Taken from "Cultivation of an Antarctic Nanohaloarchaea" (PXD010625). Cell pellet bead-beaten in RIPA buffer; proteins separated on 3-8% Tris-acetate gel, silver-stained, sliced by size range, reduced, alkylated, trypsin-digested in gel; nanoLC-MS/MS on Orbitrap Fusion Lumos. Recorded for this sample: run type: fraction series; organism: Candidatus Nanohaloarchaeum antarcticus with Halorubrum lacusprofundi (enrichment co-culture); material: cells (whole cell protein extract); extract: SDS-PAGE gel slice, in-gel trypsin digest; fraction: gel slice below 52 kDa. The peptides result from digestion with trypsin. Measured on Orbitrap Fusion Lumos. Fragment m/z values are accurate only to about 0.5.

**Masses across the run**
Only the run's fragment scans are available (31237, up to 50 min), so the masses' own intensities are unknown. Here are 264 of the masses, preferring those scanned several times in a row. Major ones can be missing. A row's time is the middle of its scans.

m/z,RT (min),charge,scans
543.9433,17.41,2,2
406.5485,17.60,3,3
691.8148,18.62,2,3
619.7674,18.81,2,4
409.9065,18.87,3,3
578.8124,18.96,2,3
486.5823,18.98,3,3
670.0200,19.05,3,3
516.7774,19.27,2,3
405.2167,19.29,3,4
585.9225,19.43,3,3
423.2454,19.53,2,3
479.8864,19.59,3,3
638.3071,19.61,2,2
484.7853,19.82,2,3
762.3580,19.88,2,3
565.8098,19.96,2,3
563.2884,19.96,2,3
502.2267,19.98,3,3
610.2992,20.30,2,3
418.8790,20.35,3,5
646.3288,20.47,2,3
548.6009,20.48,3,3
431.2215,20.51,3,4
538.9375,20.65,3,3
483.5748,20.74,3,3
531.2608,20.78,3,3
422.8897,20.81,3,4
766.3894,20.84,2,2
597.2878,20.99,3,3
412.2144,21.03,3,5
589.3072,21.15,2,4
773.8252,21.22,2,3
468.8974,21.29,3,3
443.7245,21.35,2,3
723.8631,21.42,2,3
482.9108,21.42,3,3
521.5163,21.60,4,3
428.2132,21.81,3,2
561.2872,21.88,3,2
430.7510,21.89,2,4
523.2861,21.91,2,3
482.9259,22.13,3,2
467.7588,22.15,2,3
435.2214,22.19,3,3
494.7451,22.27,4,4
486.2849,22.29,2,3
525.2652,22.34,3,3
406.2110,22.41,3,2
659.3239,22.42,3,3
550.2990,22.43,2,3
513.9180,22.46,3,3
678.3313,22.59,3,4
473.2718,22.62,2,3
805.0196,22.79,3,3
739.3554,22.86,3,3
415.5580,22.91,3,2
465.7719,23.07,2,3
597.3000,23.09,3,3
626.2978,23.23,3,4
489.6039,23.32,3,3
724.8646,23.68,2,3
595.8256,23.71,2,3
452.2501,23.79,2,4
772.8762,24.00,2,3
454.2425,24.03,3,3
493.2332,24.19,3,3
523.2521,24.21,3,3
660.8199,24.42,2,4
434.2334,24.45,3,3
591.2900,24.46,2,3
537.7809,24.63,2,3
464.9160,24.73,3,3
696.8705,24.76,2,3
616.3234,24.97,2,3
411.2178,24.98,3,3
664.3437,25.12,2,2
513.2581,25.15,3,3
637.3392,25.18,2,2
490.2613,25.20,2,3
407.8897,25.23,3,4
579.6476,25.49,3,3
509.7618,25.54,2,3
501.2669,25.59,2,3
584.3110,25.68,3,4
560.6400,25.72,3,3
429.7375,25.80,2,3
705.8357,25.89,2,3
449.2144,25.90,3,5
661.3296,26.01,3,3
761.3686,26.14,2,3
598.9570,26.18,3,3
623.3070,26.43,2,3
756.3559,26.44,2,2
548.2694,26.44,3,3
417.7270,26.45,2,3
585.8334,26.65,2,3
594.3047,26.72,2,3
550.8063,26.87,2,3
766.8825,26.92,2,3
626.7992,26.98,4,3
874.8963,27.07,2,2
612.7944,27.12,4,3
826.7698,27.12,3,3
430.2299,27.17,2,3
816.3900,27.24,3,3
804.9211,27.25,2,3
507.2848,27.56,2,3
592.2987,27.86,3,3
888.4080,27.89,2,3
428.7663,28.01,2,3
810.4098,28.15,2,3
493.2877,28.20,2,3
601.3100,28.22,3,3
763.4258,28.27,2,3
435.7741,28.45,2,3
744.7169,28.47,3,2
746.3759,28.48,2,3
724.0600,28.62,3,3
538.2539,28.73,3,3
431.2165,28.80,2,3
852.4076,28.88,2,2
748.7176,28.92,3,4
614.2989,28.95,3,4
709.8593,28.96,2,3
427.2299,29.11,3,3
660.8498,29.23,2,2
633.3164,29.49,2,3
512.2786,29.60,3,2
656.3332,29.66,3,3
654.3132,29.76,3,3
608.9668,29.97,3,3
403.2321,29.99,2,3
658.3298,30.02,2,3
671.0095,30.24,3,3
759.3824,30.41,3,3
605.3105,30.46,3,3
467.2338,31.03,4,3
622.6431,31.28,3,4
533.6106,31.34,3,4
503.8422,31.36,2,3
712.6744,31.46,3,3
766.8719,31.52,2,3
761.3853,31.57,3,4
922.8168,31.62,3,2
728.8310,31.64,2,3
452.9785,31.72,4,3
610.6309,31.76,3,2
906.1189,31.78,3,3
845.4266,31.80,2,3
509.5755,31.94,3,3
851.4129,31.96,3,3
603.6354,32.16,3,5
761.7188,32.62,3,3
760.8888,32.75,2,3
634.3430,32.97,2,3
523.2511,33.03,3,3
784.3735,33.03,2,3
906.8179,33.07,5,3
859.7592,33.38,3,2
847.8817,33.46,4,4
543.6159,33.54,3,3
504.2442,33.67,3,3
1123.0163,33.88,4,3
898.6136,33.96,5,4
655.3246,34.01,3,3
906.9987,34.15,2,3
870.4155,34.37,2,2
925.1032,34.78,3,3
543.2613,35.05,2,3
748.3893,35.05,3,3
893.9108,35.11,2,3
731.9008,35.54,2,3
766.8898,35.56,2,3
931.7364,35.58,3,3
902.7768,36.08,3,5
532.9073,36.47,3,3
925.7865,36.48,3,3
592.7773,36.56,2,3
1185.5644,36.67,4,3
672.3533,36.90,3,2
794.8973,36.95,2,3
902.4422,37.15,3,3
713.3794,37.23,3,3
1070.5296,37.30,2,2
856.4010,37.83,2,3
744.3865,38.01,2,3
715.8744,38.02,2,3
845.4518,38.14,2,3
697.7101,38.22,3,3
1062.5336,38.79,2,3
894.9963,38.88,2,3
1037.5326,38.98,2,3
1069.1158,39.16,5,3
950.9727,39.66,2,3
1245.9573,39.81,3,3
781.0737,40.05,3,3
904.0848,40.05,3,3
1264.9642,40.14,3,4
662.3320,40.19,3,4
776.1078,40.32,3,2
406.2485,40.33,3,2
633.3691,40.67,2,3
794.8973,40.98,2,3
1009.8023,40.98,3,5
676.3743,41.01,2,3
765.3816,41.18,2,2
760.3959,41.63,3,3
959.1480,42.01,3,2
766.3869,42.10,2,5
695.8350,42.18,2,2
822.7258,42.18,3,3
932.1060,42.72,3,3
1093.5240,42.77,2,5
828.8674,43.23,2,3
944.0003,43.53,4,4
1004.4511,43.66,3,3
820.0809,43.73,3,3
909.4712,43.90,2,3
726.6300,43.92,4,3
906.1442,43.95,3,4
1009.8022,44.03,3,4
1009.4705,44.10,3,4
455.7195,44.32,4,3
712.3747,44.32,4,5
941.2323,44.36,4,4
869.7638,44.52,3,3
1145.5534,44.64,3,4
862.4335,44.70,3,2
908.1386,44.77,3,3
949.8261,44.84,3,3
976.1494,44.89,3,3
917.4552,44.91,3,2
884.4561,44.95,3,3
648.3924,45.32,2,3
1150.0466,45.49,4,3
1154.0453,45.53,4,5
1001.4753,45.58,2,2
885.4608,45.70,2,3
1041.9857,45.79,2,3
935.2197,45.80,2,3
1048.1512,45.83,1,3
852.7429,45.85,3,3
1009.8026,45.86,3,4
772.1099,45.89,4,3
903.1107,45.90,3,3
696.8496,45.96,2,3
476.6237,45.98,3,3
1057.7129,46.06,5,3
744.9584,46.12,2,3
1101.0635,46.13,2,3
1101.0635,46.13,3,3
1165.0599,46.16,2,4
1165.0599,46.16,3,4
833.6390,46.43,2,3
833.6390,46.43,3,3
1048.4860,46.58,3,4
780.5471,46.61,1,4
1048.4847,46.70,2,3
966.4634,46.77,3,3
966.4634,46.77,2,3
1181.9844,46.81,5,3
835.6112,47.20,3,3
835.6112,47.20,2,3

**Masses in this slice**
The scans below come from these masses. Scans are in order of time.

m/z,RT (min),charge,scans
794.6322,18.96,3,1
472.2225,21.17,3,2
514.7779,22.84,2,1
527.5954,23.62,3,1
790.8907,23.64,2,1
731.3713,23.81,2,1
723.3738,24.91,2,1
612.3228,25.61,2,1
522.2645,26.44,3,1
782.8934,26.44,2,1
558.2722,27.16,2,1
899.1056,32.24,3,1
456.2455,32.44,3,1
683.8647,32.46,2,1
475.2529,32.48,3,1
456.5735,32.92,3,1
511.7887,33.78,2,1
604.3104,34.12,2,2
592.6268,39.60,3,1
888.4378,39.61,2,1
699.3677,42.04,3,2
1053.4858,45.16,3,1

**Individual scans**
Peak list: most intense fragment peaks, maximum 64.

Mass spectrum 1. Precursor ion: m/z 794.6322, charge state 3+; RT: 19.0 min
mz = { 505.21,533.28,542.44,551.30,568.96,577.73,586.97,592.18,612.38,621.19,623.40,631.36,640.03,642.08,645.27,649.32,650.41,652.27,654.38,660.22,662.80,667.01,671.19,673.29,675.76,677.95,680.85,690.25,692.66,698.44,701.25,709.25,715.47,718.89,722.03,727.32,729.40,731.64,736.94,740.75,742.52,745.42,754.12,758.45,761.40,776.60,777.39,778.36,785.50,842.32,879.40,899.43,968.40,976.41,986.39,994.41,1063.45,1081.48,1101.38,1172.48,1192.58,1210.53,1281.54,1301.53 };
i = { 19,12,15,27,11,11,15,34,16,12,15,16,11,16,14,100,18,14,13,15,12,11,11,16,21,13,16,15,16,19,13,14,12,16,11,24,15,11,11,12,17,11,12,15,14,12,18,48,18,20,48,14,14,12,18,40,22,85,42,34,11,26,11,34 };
Proposed sequence: GGSHSGEDDGSDAESDTEGSGESGR - secure, 99%
Peaks accounted for: y5 505.21, y6 592.18, y7 649.32, y8 778.36, y9 879.40, y10 994.41, y11 1081.48, y12 1210.53, y13 1281.54, y15^2 742.52, b8 727.32, b9 842.32, b10 899.43, b11 986.39, b12 1101.38, b12^2 551.30, b13 1172.48, b13^2 586.97, b14 1301.53, y7-H2O 631.36, y10-H2O 976.41, y11-H2O 1063.45, b8-H2O 709.25, y7 M+1 650.41

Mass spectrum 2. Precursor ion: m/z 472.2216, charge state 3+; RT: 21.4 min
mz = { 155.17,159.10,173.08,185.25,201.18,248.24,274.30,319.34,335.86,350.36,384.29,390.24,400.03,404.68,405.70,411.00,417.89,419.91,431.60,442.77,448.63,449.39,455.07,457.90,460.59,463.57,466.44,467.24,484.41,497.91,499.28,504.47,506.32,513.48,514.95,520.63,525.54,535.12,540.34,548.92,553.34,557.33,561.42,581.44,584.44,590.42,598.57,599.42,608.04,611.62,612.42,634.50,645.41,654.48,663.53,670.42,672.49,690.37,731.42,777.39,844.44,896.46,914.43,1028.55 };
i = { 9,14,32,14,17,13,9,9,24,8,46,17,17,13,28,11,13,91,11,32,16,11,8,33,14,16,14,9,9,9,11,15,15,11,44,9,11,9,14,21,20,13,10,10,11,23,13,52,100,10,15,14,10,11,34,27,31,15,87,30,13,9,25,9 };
Proposed sequence: AEWNHSHYAATK - secure, 99%
Peaks accounted for: y2 248.24, y3 319.34, y4 390.24, y5 553.34, y6 690.37, y7 777.39, y8 914.43, y8^2 457.90, y9 1028.55, y9^2 514.95, y10^2 608.04, y11^2 672.49, b2 201.18, b7^2 431.60, b8^2 513.48, b9^2 548.92, b10^2 584.44, a2 173.08, p-H2O^3 466.44, imm W 159.10

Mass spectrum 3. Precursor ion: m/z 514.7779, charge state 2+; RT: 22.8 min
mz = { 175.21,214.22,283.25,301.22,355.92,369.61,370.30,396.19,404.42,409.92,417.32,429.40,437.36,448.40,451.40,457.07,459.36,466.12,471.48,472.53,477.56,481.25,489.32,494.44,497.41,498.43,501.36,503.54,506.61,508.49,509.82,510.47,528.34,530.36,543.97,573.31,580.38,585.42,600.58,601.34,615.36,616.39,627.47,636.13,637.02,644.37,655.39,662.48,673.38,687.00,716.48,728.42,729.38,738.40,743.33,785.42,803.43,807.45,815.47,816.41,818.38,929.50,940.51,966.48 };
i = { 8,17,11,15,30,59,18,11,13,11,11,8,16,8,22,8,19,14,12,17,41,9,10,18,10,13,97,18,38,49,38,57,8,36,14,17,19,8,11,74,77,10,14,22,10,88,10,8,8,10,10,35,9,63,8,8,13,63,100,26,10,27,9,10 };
Proposed sequence: VNSLNPGATR - secure, 99%
Peaks accounted for: y1 175.21, y5 501.36, y6 615.36, y7 728.42, y8 815.47, y9 929.50, b2 214.22, b3 301.22, b5 528.34, b3-H2O 283.25, b4-H2O 396.19, p-NH3^2 506.61, y6 M+1 616.39, y7 M+1 729.38, y8 M+1 816.41

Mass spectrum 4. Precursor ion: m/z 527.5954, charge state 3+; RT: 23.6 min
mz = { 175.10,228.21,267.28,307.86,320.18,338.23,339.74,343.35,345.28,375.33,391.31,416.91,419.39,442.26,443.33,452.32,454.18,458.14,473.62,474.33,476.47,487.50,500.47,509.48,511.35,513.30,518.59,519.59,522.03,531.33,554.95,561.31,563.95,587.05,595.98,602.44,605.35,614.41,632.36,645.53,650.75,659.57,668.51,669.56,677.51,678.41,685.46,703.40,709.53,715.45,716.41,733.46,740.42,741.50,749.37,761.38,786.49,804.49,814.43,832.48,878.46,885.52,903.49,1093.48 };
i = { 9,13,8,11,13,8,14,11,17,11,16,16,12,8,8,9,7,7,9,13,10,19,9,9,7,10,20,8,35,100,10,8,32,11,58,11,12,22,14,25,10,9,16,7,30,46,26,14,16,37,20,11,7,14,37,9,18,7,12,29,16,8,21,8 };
Proposed sequence: VKYPGSAEAM(+15.99)GEAVR - secure, 99%
Peaks accounted for: y1 175.10, y3 345.28, y4 474.33, y5 531.33, y6 678.41, y6^2 339.74, y7 749.37, y7^2 375.33, y8 878.46, y11 1093.48, y12^2 595.98, y13^2 677.51, y14^2 741.50, b2 228.21, b3 391.31, b6 632.36, b7 703.40, b8 832.48, b8^2 416.91, b9 903.49, b9^2 452.32, y5-H2O 513.30, y13-H2O^2 668.51, b6-H2O 614.41, b7-H2O 685.46, b7-H2O^2 343.35, b8-H2O 814.43, b9-H2O 885.52, b9-H2O^2 443.33, b13-H2O^2 645.53, a8 804.49, p-H2O^3 522.03

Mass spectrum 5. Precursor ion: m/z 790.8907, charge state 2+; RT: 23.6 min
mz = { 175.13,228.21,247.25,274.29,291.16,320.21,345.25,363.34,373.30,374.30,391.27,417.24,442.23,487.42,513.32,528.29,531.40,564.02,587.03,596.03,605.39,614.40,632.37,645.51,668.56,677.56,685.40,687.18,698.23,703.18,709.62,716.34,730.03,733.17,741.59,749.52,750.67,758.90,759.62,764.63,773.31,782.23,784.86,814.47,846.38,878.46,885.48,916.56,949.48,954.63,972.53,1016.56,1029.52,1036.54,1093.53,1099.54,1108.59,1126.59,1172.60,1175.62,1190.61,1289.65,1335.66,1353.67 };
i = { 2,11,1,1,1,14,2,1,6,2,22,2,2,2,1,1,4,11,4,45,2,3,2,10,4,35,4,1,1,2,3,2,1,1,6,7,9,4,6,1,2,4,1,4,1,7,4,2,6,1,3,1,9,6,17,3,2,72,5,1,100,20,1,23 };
Same neutral mass as scan 4, in a different charge state and at about the same time. Recurring here: that scan's y3, y5, y7, y8, y11, y12^2, y13^2 and y14^2.
Proposed sequence: VKYPGSAEAM(+15.99)GEAVR - secure, 99%
Peaks accounted for: y1 175.13, y3 345.25, y5 531.40, y7 749.52, y8 878.46, y9 949.48, y10 1036.54, y11 1093.53, y12 1190.61, y12^2 596.03, y13 1353.67, y13^2 677.56, y14^2 741.59, b2 228.21, b3 391.27, y12-H2O 1172.60, b3-H2O 373.30, b5-NH3 528.29, b6-H2O 614.40, b7-H2O 685.40, b8-H2O 814.47, b9-H2O 885.48, b13-H2O 1289.65, b13-H2O^2 645.51, a3 363.34

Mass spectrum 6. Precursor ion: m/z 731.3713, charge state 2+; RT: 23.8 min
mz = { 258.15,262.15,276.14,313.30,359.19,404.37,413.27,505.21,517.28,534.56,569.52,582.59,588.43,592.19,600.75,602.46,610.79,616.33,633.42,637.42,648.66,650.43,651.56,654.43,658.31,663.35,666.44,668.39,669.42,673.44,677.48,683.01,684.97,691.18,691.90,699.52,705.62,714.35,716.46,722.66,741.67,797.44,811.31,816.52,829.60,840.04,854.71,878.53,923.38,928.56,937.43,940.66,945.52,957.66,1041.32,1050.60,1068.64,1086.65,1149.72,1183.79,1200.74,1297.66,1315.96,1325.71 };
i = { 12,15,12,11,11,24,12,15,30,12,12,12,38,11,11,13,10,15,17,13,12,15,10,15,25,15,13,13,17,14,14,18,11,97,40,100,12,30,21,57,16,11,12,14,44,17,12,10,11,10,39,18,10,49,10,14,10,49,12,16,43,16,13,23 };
Proposed sequence: M(+15.99)NNEQLQALKEK - secure, 99%
Peaks accounted for: y2 276.14, y3 404.37, y4 517.28, y5 588.43, y6 716.46, y7 829.60, y8 957.66, y9 1086.65, y10 1200.74, b2 262.15, b4 505.21, b5 633.42, b8 945.52, y6-NH3 699.52, y8-NH3 940.66, y9-H2O 1068.64, b3-NH3 359.19, b5-NH3 616.33, b11-H2O 1297.66, p-H2O^2 722.66

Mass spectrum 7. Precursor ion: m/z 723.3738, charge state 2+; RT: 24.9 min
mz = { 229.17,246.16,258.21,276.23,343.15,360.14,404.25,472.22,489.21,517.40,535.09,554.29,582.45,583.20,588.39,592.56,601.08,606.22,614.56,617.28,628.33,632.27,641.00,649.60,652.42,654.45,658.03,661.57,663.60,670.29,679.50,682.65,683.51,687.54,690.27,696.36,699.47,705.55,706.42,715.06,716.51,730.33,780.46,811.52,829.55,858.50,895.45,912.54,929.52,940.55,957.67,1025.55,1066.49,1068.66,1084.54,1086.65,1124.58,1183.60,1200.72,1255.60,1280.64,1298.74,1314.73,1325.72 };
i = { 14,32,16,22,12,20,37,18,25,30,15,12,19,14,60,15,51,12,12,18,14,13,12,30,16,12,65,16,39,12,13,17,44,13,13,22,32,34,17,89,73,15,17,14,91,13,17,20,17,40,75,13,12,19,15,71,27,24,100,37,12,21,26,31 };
Relative to scan 6, this peptide measures about 16.00 Da lighter. The peaks in common include that scan's y3, y4, y5, y6, y7, y8, y9 and y10. Shifted by that mass: that scan's b2 to 246.16, b4 to 489.21, b5 to 617.28, b8 to 929.52.
Proposed sequence: MNNEQLQALKEK - secure, 99%
Peaks accounted for: y2 276.23, y3 404.25, y4 517.40, y5 588.39, y6 716.51, y7 829.55, y8 957.67, y9 1086.65, y10 1200.72, y10^2 601.08, y11 1314.73, y11^2 658.03, b2 246.16, b3 360.14, b4 489.21, b5 617.28, b6 730.33, b7 858.50, b8 929.52, y2-H2O 258.21, y6-NH3 699.47, y7-H2O 811.52, y9-H2O 1068.66, b2-NH3 229.17, b3-NH3 343.15, b4-NH3 472.22, b9-NH3 1025.55

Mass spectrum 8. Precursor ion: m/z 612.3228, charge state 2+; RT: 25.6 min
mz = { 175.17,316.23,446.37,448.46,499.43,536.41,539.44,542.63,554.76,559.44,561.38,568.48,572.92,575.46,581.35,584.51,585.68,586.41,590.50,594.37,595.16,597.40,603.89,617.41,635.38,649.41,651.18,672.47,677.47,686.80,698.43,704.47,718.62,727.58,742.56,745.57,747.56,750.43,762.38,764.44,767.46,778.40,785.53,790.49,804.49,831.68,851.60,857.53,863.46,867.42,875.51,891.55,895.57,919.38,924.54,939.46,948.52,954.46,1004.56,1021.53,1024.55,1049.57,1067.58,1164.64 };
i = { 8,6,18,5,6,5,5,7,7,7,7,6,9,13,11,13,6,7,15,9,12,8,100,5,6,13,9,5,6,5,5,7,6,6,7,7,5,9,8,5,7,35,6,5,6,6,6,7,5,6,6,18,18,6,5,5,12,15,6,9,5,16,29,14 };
Proposed sequence: RLSYEEIGTR - secure, 99%
Peaks accounted for: y1 175.17, y4 446.37, y5 575.46, y6 704.47, y7 867.42, y8 954.46, y9 1067.58, b5 649.41, b6 778.40, b7 891.55, b8 948.52, b9 1049.57, y3-NH3 316.23, a6 750.43, a7 863.46, a9 1021.53

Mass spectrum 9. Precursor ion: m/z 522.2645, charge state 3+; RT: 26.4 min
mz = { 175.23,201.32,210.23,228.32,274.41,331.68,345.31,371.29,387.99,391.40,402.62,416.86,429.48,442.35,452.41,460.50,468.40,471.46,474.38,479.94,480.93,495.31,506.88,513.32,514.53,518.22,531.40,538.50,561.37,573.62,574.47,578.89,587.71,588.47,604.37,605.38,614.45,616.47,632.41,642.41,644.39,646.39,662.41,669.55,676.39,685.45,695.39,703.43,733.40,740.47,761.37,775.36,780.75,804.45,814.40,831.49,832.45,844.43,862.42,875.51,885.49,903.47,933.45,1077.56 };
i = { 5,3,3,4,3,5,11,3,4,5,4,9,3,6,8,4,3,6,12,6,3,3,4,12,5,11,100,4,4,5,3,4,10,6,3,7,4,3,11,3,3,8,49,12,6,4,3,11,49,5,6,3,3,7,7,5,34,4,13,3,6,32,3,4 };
Relative to scan 4, this peptide measures about 15.99 Da lighter. Shared peaks include that scan's b8, b8^2, b9, b9^2, y1, y3, y4 and y5. Moved by the same mass, divided by the ion's charge: that scan's y6 to 662.41, y6^2 to 331.68, y8 to 862.42, y11 to 1077.56, y12^2 to 587.71.
Proposed sequence: VKYPGSAEAMGEAVR - secure, 99%
Peaks accounted for: y1 175.23, y3 345.31, y4 474.38, y5 531.40, y6 662.41, y6^2 331.68, y8 862.42, y9 933.45, y11 1077.56, y12^2 587.71, y13^2 669.55, b2 228.32, b3 391.40, b6 632.41, b7 703.43, b8 832.45, b8^2 416.86, b9 903.47, b9^2 452.41, b10^2 518.22, b13^2 646.39, y5-H2O 513.32, y6-H2O 644.39, y8-H2O 844.43, b2-H2O 210.23, b6-H2O 614.45, b7-H2O 685.45, b9-H2O 885.49, y7 or y14^2 733.40

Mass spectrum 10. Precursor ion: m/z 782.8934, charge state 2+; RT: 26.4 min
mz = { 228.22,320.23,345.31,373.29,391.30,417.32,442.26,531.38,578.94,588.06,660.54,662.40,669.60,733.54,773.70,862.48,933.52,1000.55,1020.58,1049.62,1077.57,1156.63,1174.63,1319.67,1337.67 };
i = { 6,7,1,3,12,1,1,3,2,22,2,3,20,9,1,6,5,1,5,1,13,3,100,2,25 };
The same neutral mass as scan 9, at another charge and at about the same time. Recurring here: that scan's y3, y5, y6, y8, y9, y11, y12^2 and y13^2.
Proposed sequence: VKYPGSAEAMGEAVR - secure, 99%
Peaks accounted for: y3 345.31, y5 531.38, y6 662.40, y8 862.48, y9 933.52, y10 1020.58, y11 1077.57, y12 1174.63, y12^2 588.06, y13 1337.67, y13^2 669.60, b2 228.22, b3 391.30, y12-H2O 1156.63, y12-H2O^2 578.94, y13-H2O 1319.67, b3-H2O 373.29, y7 or y14^2 733.54

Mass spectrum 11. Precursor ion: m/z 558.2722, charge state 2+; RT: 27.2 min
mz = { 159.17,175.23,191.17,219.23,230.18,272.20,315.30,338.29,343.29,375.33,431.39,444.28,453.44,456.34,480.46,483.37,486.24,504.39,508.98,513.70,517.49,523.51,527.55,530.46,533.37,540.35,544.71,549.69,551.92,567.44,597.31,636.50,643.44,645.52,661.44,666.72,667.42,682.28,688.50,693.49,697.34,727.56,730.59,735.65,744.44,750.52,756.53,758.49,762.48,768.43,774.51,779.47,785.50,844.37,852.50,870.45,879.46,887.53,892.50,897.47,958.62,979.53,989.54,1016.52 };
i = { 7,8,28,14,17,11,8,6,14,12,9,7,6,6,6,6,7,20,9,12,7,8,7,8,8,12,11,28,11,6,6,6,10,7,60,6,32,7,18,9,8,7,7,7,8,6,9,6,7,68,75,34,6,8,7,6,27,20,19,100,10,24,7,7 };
Proposed sequence: AFETYETVR - probable, 95%
Peaks accounted for: y1 175.23, y3 375.33, y4 504.39, y5 667.42, y6 768.43, y7 897.47, b2 219.23, y4-H2O 486.24, y6-H2O 750.52, y7-H2O 879.46, a2 191.17

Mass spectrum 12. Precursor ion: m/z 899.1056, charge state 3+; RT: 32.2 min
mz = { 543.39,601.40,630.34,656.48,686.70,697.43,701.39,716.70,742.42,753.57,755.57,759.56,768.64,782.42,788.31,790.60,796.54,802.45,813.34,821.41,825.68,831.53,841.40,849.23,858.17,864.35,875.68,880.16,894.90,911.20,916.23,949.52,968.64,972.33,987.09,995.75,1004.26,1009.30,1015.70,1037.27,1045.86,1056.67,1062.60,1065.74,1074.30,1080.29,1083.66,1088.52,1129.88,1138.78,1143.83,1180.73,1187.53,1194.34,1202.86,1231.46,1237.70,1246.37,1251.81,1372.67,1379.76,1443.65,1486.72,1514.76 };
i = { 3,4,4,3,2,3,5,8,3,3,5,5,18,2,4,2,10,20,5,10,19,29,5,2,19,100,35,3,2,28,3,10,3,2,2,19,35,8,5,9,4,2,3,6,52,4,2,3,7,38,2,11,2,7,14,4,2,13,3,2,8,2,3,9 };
Proposed sequence: (+57.02)-VSQEGMWAVDRPGYLFTAGNIGNR - outside chance, 30%
Peaks accounted for: y6 630.34, y7 701.39, y8 802.45, y9 949.52, y10 1062.60, y13 1379.76, y14^2 768.64, y15^2 825.68, y16^2 875.68, y17^2 911.20, y18^2 1004.26

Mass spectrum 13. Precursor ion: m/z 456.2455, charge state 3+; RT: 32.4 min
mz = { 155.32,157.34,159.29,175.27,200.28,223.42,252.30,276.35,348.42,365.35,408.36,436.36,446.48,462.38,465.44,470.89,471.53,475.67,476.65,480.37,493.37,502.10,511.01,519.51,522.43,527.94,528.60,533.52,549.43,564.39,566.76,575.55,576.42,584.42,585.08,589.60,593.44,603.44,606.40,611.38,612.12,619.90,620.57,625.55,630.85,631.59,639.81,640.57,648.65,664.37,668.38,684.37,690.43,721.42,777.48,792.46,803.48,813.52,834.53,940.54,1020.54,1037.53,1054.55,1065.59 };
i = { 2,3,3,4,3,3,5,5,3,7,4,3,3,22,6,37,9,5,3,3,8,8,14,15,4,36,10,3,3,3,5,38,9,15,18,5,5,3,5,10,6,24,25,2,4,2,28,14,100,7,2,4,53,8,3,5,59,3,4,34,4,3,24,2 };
Proposed sequence: AGALNHLDIWTR - secure, 99%
Peaks accounted for: y1 175.27, y2 276.35, y3 462.38, y5 690.43, y6 803.48, y7 940.54, y7^2 470.89, y8 1054.55, y8^2 527.94, y9^2 584.42, y10^2 619.90, y11^2 648.65, b3 200.28, b6 564.39, b8 792.46, y8-NH3 1037.53, y4 or y9-H2O^2 575.55, y11-NH3^2 or y11-H2O^2 639.81

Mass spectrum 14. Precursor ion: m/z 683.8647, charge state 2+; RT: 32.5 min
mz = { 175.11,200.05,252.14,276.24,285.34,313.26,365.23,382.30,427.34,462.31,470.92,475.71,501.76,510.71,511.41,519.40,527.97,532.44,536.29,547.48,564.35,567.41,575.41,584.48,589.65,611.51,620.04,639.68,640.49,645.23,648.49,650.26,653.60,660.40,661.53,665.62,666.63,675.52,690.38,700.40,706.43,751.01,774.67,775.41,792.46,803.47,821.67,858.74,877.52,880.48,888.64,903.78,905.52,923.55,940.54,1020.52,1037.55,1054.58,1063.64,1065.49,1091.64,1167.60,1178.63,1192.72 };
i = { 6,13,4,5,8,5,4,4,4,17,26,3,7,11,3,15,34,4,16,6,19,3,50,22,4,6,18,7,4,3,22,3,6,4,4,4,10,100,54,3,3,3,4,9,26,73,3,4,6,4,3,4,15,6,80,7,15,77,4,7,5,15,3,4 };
Same neutral mass as scan 13, in a different charge state and at about the same time. Recurring here: scan 13's y6, y7, y7^2, y8, y8^2, y9^2, y10^2 and y11^2.
Proposed sequence: AGALNHLDIWTR - secure, 99%
Peaks accounted for: y1 175.11, y2 276.24, y3 462.31, y4 575.41, y5 690.38, y6 803.47, y7 940.54, y7^2 470.92, y8 1054.58, y8^2 527.97, y9 1167.60, y9^2 584.48, y10^2 620.04, y11^2 648.49, b3 200.05, b4 313.26, b5 427.34, b6 564.35, b8 792.46, b9 905.52, b10 1091.64, b11 1192.72, y7-NH3 923.55, y8-NH3 1037.55, b7-NH3 660.40, b8-NH3 775.41, b9-NH3 888.64, a4 285.34, a6 536.29, a9 877.52, a10 1063.64

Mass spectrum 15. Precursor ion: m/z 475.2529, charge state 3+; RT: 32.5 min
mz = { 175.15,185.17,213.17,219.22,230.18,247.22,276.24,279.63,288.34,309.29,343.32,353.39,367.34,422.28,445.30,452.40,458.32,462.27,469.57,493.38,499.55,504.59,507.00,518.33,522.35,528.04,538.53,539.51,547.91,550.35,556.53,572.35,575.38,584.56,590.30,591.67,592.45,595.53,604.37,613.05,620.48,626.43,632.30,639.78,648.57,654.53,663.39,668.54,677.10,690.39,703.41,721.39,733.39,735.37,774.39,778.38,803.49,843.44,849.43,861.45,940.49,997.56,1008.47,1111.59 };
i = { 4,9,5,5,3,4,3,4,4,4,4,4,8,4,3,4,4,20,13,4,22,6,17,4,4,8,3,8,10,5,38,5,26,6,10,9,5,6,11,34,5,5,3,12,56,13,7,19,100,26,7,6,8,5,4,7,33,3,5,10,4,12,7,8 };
Compared with scan 14, the neutral mass is about 57.02 Da heavier. The peaks in common include scan 14's y1, y2, y3, y4, y5 and y6. Shifted by that mass, divided by the ion's charge: that scan's b8 to 849.43, y7 to 997.56, y7^2 to 499.55, y8 to 1111.59, y8^2 to 556.53.
Proposed sequence: AGALNH(+57.02)LDIWTR - probable, 90%
Peaks accounted for: y1 175.15, y2 276.24, y3 462.27, y4 575.38, y4^2 288.34, y5 690.39, y6 803.49, y7 997.56, y7^2 499.55, y8 1111.59, y8^2 556.53, y9^2 613.05, y10^2 648.57, y11^2 677.10, b8 849.43, p-H2O^3 469.57

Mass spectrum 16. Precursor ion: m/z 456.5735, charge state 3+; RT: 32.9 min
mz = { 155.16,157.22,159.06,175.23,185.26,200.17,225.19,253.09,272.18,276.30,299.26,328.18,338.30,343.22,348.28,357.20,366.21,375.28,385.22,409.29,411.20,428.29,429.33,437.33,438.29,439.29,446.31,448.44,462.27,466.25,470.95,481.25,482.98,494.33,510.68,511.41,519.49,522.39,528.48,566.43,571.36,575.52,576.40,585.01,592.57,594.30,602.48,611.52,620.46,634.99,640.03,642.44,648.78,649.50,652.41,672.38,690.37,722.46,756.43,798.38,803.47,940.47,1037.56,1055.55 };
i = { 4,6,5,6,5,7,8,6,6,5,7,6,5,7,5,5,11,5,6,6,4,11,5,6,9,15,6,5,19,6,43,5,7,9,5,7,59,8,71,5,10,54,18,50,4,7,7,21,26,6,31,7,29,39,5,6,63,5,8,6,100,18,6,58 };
Compared with scan 14, the neutral mass is about 0.98 Da heavier. The peaks in common include scan 14's y3, y4, y5, y6, y7, y7^2, y10^2 and y11^2.
Proposed sequence: AGALN(+0.98)HLDIWTR - secure, 99%
Peaks accounted for: y1 175.23, y2 276.30, y3 462.27, y4 575.52, y5 690.37, y6 803.47, y7 940.47, y7^2 470.95, y8 1055.55, y8^2 528.48, y9^2 585.01, y10^2 620.46, y11^2 648.78, b3 200.17, b5 428.29, y5-H2O 672.38, y8-H2O 1037.56, y8-H2O^2 519.49, y10-H2O^2 611.52, y11-H2O^2 640.03, b5-NH3 411.20, imm W 159.06, y4 M+1 576.40

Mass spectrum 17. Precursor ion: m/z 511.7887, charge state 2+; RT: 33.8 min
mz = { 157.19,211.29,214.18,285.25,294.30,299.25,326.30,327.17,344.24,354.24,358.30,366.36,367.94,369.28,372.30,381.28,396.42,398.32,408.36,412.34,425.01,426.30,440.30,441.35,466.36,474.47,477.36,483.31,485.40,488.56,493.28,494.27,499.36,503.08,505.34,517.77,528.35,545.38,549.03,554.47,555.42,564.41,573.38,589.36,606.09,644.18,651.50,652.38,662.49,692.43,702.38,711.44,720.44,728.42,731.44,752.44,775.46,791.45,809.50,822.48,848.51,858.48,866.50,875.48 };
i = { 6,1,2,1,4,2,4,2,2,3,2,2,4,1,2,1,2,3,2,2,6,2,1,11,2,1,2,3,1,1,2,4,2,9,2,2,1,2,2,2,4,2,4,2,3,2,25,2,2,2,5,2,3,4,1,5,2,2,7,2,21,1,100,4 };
Proposed sequence: GVGGTPIFFK - secure, 99%
Peaks accounted for: y2 294.30, y3 441.35, y5 651.50, y5^2 326.30, y6 752.44, y7 809.50, y8 866.50, y9^2 483.31, b2 157.19, b5-H2O 354.24, b8-H2O 711.44, a5 344.24, y8-H2O or a9 848.51, p-H2O^2 503.08, y5 M+1 652.38

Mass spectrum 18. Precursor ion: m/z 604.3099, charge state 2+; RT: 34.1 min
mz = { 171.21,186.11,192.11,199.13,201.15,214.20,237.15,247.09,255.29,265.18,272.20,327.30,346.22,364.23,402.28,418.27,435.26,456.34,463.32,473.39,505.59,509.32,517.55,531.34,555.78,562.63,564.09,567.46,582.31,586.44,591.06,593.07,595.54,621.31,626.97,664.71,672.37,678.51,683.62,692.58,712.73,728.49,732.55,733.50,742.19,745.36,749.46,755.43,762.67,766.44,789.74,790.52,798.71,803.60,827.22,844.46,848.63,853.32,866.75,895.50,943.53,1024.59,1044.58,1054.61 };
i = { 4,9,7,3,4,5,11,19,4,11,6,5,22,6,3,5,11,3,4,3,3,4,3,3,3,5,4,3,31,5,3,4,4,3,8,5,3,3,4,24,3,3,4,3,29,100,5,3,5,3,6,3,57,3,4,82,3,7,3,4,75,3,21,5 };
Proposed sequence: YTVVYFYPR - secure, 99%
Peaks accounted for: y2 272.20, y3 435.26, y4 582.31, y5 745.36, y6 844.46, y7 943.53, y8 1044.58, b2 265.18, b3 364.23, b4 463.32, y3-NH3 418.27, b2-H2O 247.09, b3-H2O 346.22, b6-H2O 755.43, a2 237.15

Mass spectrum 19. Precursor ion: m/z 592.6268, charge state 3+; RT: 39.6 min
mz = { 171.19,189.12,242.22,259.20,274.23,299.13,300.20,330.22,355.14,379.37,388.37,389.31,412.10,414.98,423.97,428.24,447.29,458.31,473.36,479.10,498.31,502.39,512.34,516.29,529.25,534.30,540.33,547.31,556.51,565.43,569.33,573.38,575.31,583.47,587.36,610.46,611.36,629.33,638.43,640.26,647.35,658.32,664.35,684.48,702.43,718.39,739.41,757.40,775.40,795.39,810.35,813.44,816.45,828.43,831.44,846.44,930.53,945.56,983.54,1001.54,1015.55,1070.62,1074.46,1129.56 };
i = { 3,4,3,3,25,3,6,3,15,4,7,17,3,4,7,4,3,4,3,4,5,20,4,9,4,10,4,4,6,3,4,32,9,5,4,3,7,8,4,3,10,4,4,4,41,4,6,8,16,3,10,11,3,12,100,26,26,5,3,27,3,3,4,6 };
Proposed sequence: STESELQAVEEALDVR - secure, 99%
Peaks accounted for: y2 274.23, y3 389.31, y4 502.39, y5 573.38, y6 702.43, y7 831.44, y8 930.53, y9 1001.54, y10 1129.56, y10^2 565.43, b2 189.12, b5 534.30, b6 647.35, b7 775.40, b8 846.44, b9 945.56, b9^2 473.36, b10 1074.46, y6-H2O 684.48, y7-H2O 813.44, y9-H2O 983.54, b2-H2O 171.19, b3-H2O 300.20, b5-H2O 516.29, b7-H2O 757.40, b8-H2O 828.43

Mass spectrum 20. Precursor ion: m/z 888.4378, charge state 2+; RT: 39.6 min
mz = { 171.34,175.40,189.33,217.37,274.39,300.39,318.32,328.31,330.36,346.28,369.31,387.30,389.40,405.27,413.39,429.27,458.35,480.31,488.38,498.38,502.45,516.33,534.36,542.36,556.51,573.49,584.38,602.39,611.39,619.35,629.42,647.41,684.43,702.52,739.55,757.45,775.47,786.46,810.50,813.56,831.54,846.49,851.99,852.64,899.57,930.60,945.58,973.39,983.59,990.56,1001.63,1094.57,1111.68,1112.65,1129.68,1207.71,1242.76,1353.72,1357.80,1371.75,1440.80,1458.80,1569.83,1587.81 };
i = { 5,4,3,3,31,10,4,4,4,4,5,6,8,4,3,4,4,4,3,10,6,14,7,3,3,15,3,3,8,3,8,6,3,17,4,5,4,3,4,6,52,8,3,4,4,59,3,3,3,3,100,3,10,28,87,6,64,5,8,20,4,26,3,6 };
The same neutral mass as scan 19, at another charge and at about the same time. Recurring here: that scan's y3, y4, y5, y6, y7, y8, y9 and y10.
Proposed sequence: STESELQAVEEALDVR - secure, 99%
Peaks accounted for: y2 274.39, y3 389.40, y4 502.45, y5 573.49, y6 702.52, y7 831.54, y8 930.60, y9 1001.63, y10 1129.68, y11 1242.76, y12 1371.75, y13 1458.80, y14 1587.81, b2 189.33, b3 318.32, b4 405.27, b5 534.36, b6 647.41, b7 775.47, b8 846.49, b9 945.58, y6-H2O 684.43, y7-H2O 813.56, y9-H2O 983.59, y10-H2O 1111.68, y10-NH3 1112.65, y12-H2O 1353.72, y13-H2O 1440.80, y14-H2O 1569.83, b3-H2O 300.39, b4-H2O 387.30, b5-H2O 516.33, b6-H2O 629.42, b7-H2O 757.45, a6 619.35

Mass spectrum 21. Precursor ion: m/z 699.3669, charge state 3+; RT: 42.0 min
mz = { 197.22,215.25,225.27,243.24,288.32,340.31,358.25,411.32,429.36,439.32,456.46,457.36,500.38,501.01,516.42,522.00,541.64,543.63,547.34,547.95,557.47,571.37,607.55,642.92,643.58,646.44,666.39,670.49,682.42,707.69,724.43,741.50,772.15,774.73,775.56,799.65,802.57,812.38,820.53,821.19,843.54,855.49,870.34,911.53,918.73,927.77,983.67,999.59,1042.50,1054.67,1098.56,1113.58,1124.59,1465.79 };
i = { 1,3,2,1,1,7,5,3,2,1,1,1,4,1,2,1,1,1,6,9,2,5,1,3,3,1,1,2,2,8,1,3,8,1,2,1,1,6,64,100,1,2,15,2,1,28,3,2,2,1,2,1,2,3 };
Proposed sequence: ELDVPEEAVDRVVELVER - secure, 99%
Peaks accounted for: y8^2 500.38, y11^2 642.92, y12^2 707.69, y13^2 772.15, y14^2 820.53, y14^3 547.34, y15^2 870.34, y16^2 927.77, b3 358.25, b7 812.38, b2-H2O 225.27, b3-H2O 340.31, a2 215.25

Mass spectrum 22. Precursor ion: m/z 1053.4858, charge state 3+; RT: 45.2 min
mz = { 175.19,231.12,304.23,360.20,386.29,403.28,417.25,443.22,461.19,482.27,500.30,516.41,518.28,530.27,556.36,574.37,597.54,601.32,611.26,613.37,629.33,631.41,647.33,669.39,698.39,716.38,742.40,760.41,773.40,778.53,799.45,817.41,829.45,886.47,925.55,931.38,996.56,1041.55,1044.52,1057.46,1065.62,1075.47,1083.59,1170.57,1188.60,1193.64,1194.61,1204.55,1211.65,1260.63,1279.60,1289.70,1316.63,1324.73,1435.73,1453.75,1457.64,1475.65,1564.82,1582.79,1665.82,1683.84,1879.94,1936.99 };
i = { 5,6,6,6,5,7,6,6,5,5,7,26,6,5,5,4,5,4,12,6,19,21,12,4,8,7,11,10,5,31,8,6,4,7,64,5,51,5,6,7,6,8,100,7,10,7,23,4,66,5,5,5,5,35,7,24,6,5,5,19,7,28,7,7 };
Proposed sequence: SVDDTEIGSGTC(+57.02)GPVTEELQSAFFDLVER - secure, 99%
Peaks accounted for: y1 175.19, y2 304.23, y3 403.28, y4 516.41, y5 631.41, y6 778.53, y7 925.55, y8 996.56, y9 1083.59, y10 1211.65, y11 1324.73, y12 1453.75, y13 1582.79, y14 1683.84, y16 1879.94, y17 1936.99, b4 417.25, b5 518.28, b6 647.33, b7 760.41, b8 817.41, b13 1279.60, b15 1475.65, y3-NH3 386.29, y5-H2O 613.37, y9-H2O 1065.62, y10-H2O 1193.64, y10-NH3 1194.61, y12-H2O 1435.73, y13-H2O 1564.82, y14-H2O 1665.82, b5-H2O 500.30, b6-H2O 629.33, b7-H2O 742.40, b8-H2O 799.45, b9-H2O 886.47, b11-H2O 1044.52, b12-H2O 1204.55, b15-H2O 1457.64

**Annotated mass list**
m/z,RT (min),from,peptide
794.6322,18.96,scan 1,GGSHSGEDDGSDAESDTEGSGESGR
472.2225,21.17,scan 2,AEWNHSHYAATK
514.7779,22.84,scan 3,VNSLNPGATR
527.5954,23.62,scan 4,VKYPGSAEAM(+15.99)GEAVR
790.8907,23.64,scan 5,VKYPGSAEAM(+15.99)GEAVR
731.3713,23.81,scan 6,M(+15.99)NNEQLQALKEK
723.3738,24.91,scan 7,MNNEQLQALKEK
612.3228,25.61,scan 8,RLSYEEIGTR
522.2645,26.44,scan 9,VKYPGSAEAMGEAVR
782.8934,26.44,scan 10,VKYPGSAEAMGEAVR
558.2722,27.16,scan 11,AFETYETVR
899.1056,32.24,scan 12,(+57.02)-VSQEGMWAVDRPGYLFTAGNIGNR (only a guess)
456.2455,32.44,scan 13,AGALNHLDIWTR
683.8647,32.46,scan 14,AGALNHLDIWTR
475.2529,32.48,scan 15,AGALNH(+57.02)LDIWTR
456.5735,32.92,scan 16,AGALN(+0.98)HLDIWTR
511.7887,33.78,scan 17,GVGGTPIFFK
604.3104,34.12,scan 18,YTVVYFYPR
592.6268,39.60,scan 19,STESELQAVEEALDVR
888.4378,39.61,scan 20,STESELQAVEEALDVR
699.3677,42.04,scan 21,ELDVPEEAVDRVVELVER
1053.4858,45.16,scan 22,SVDDTEIGSGTC(+57.02)GPVTEELQSAFFDLVER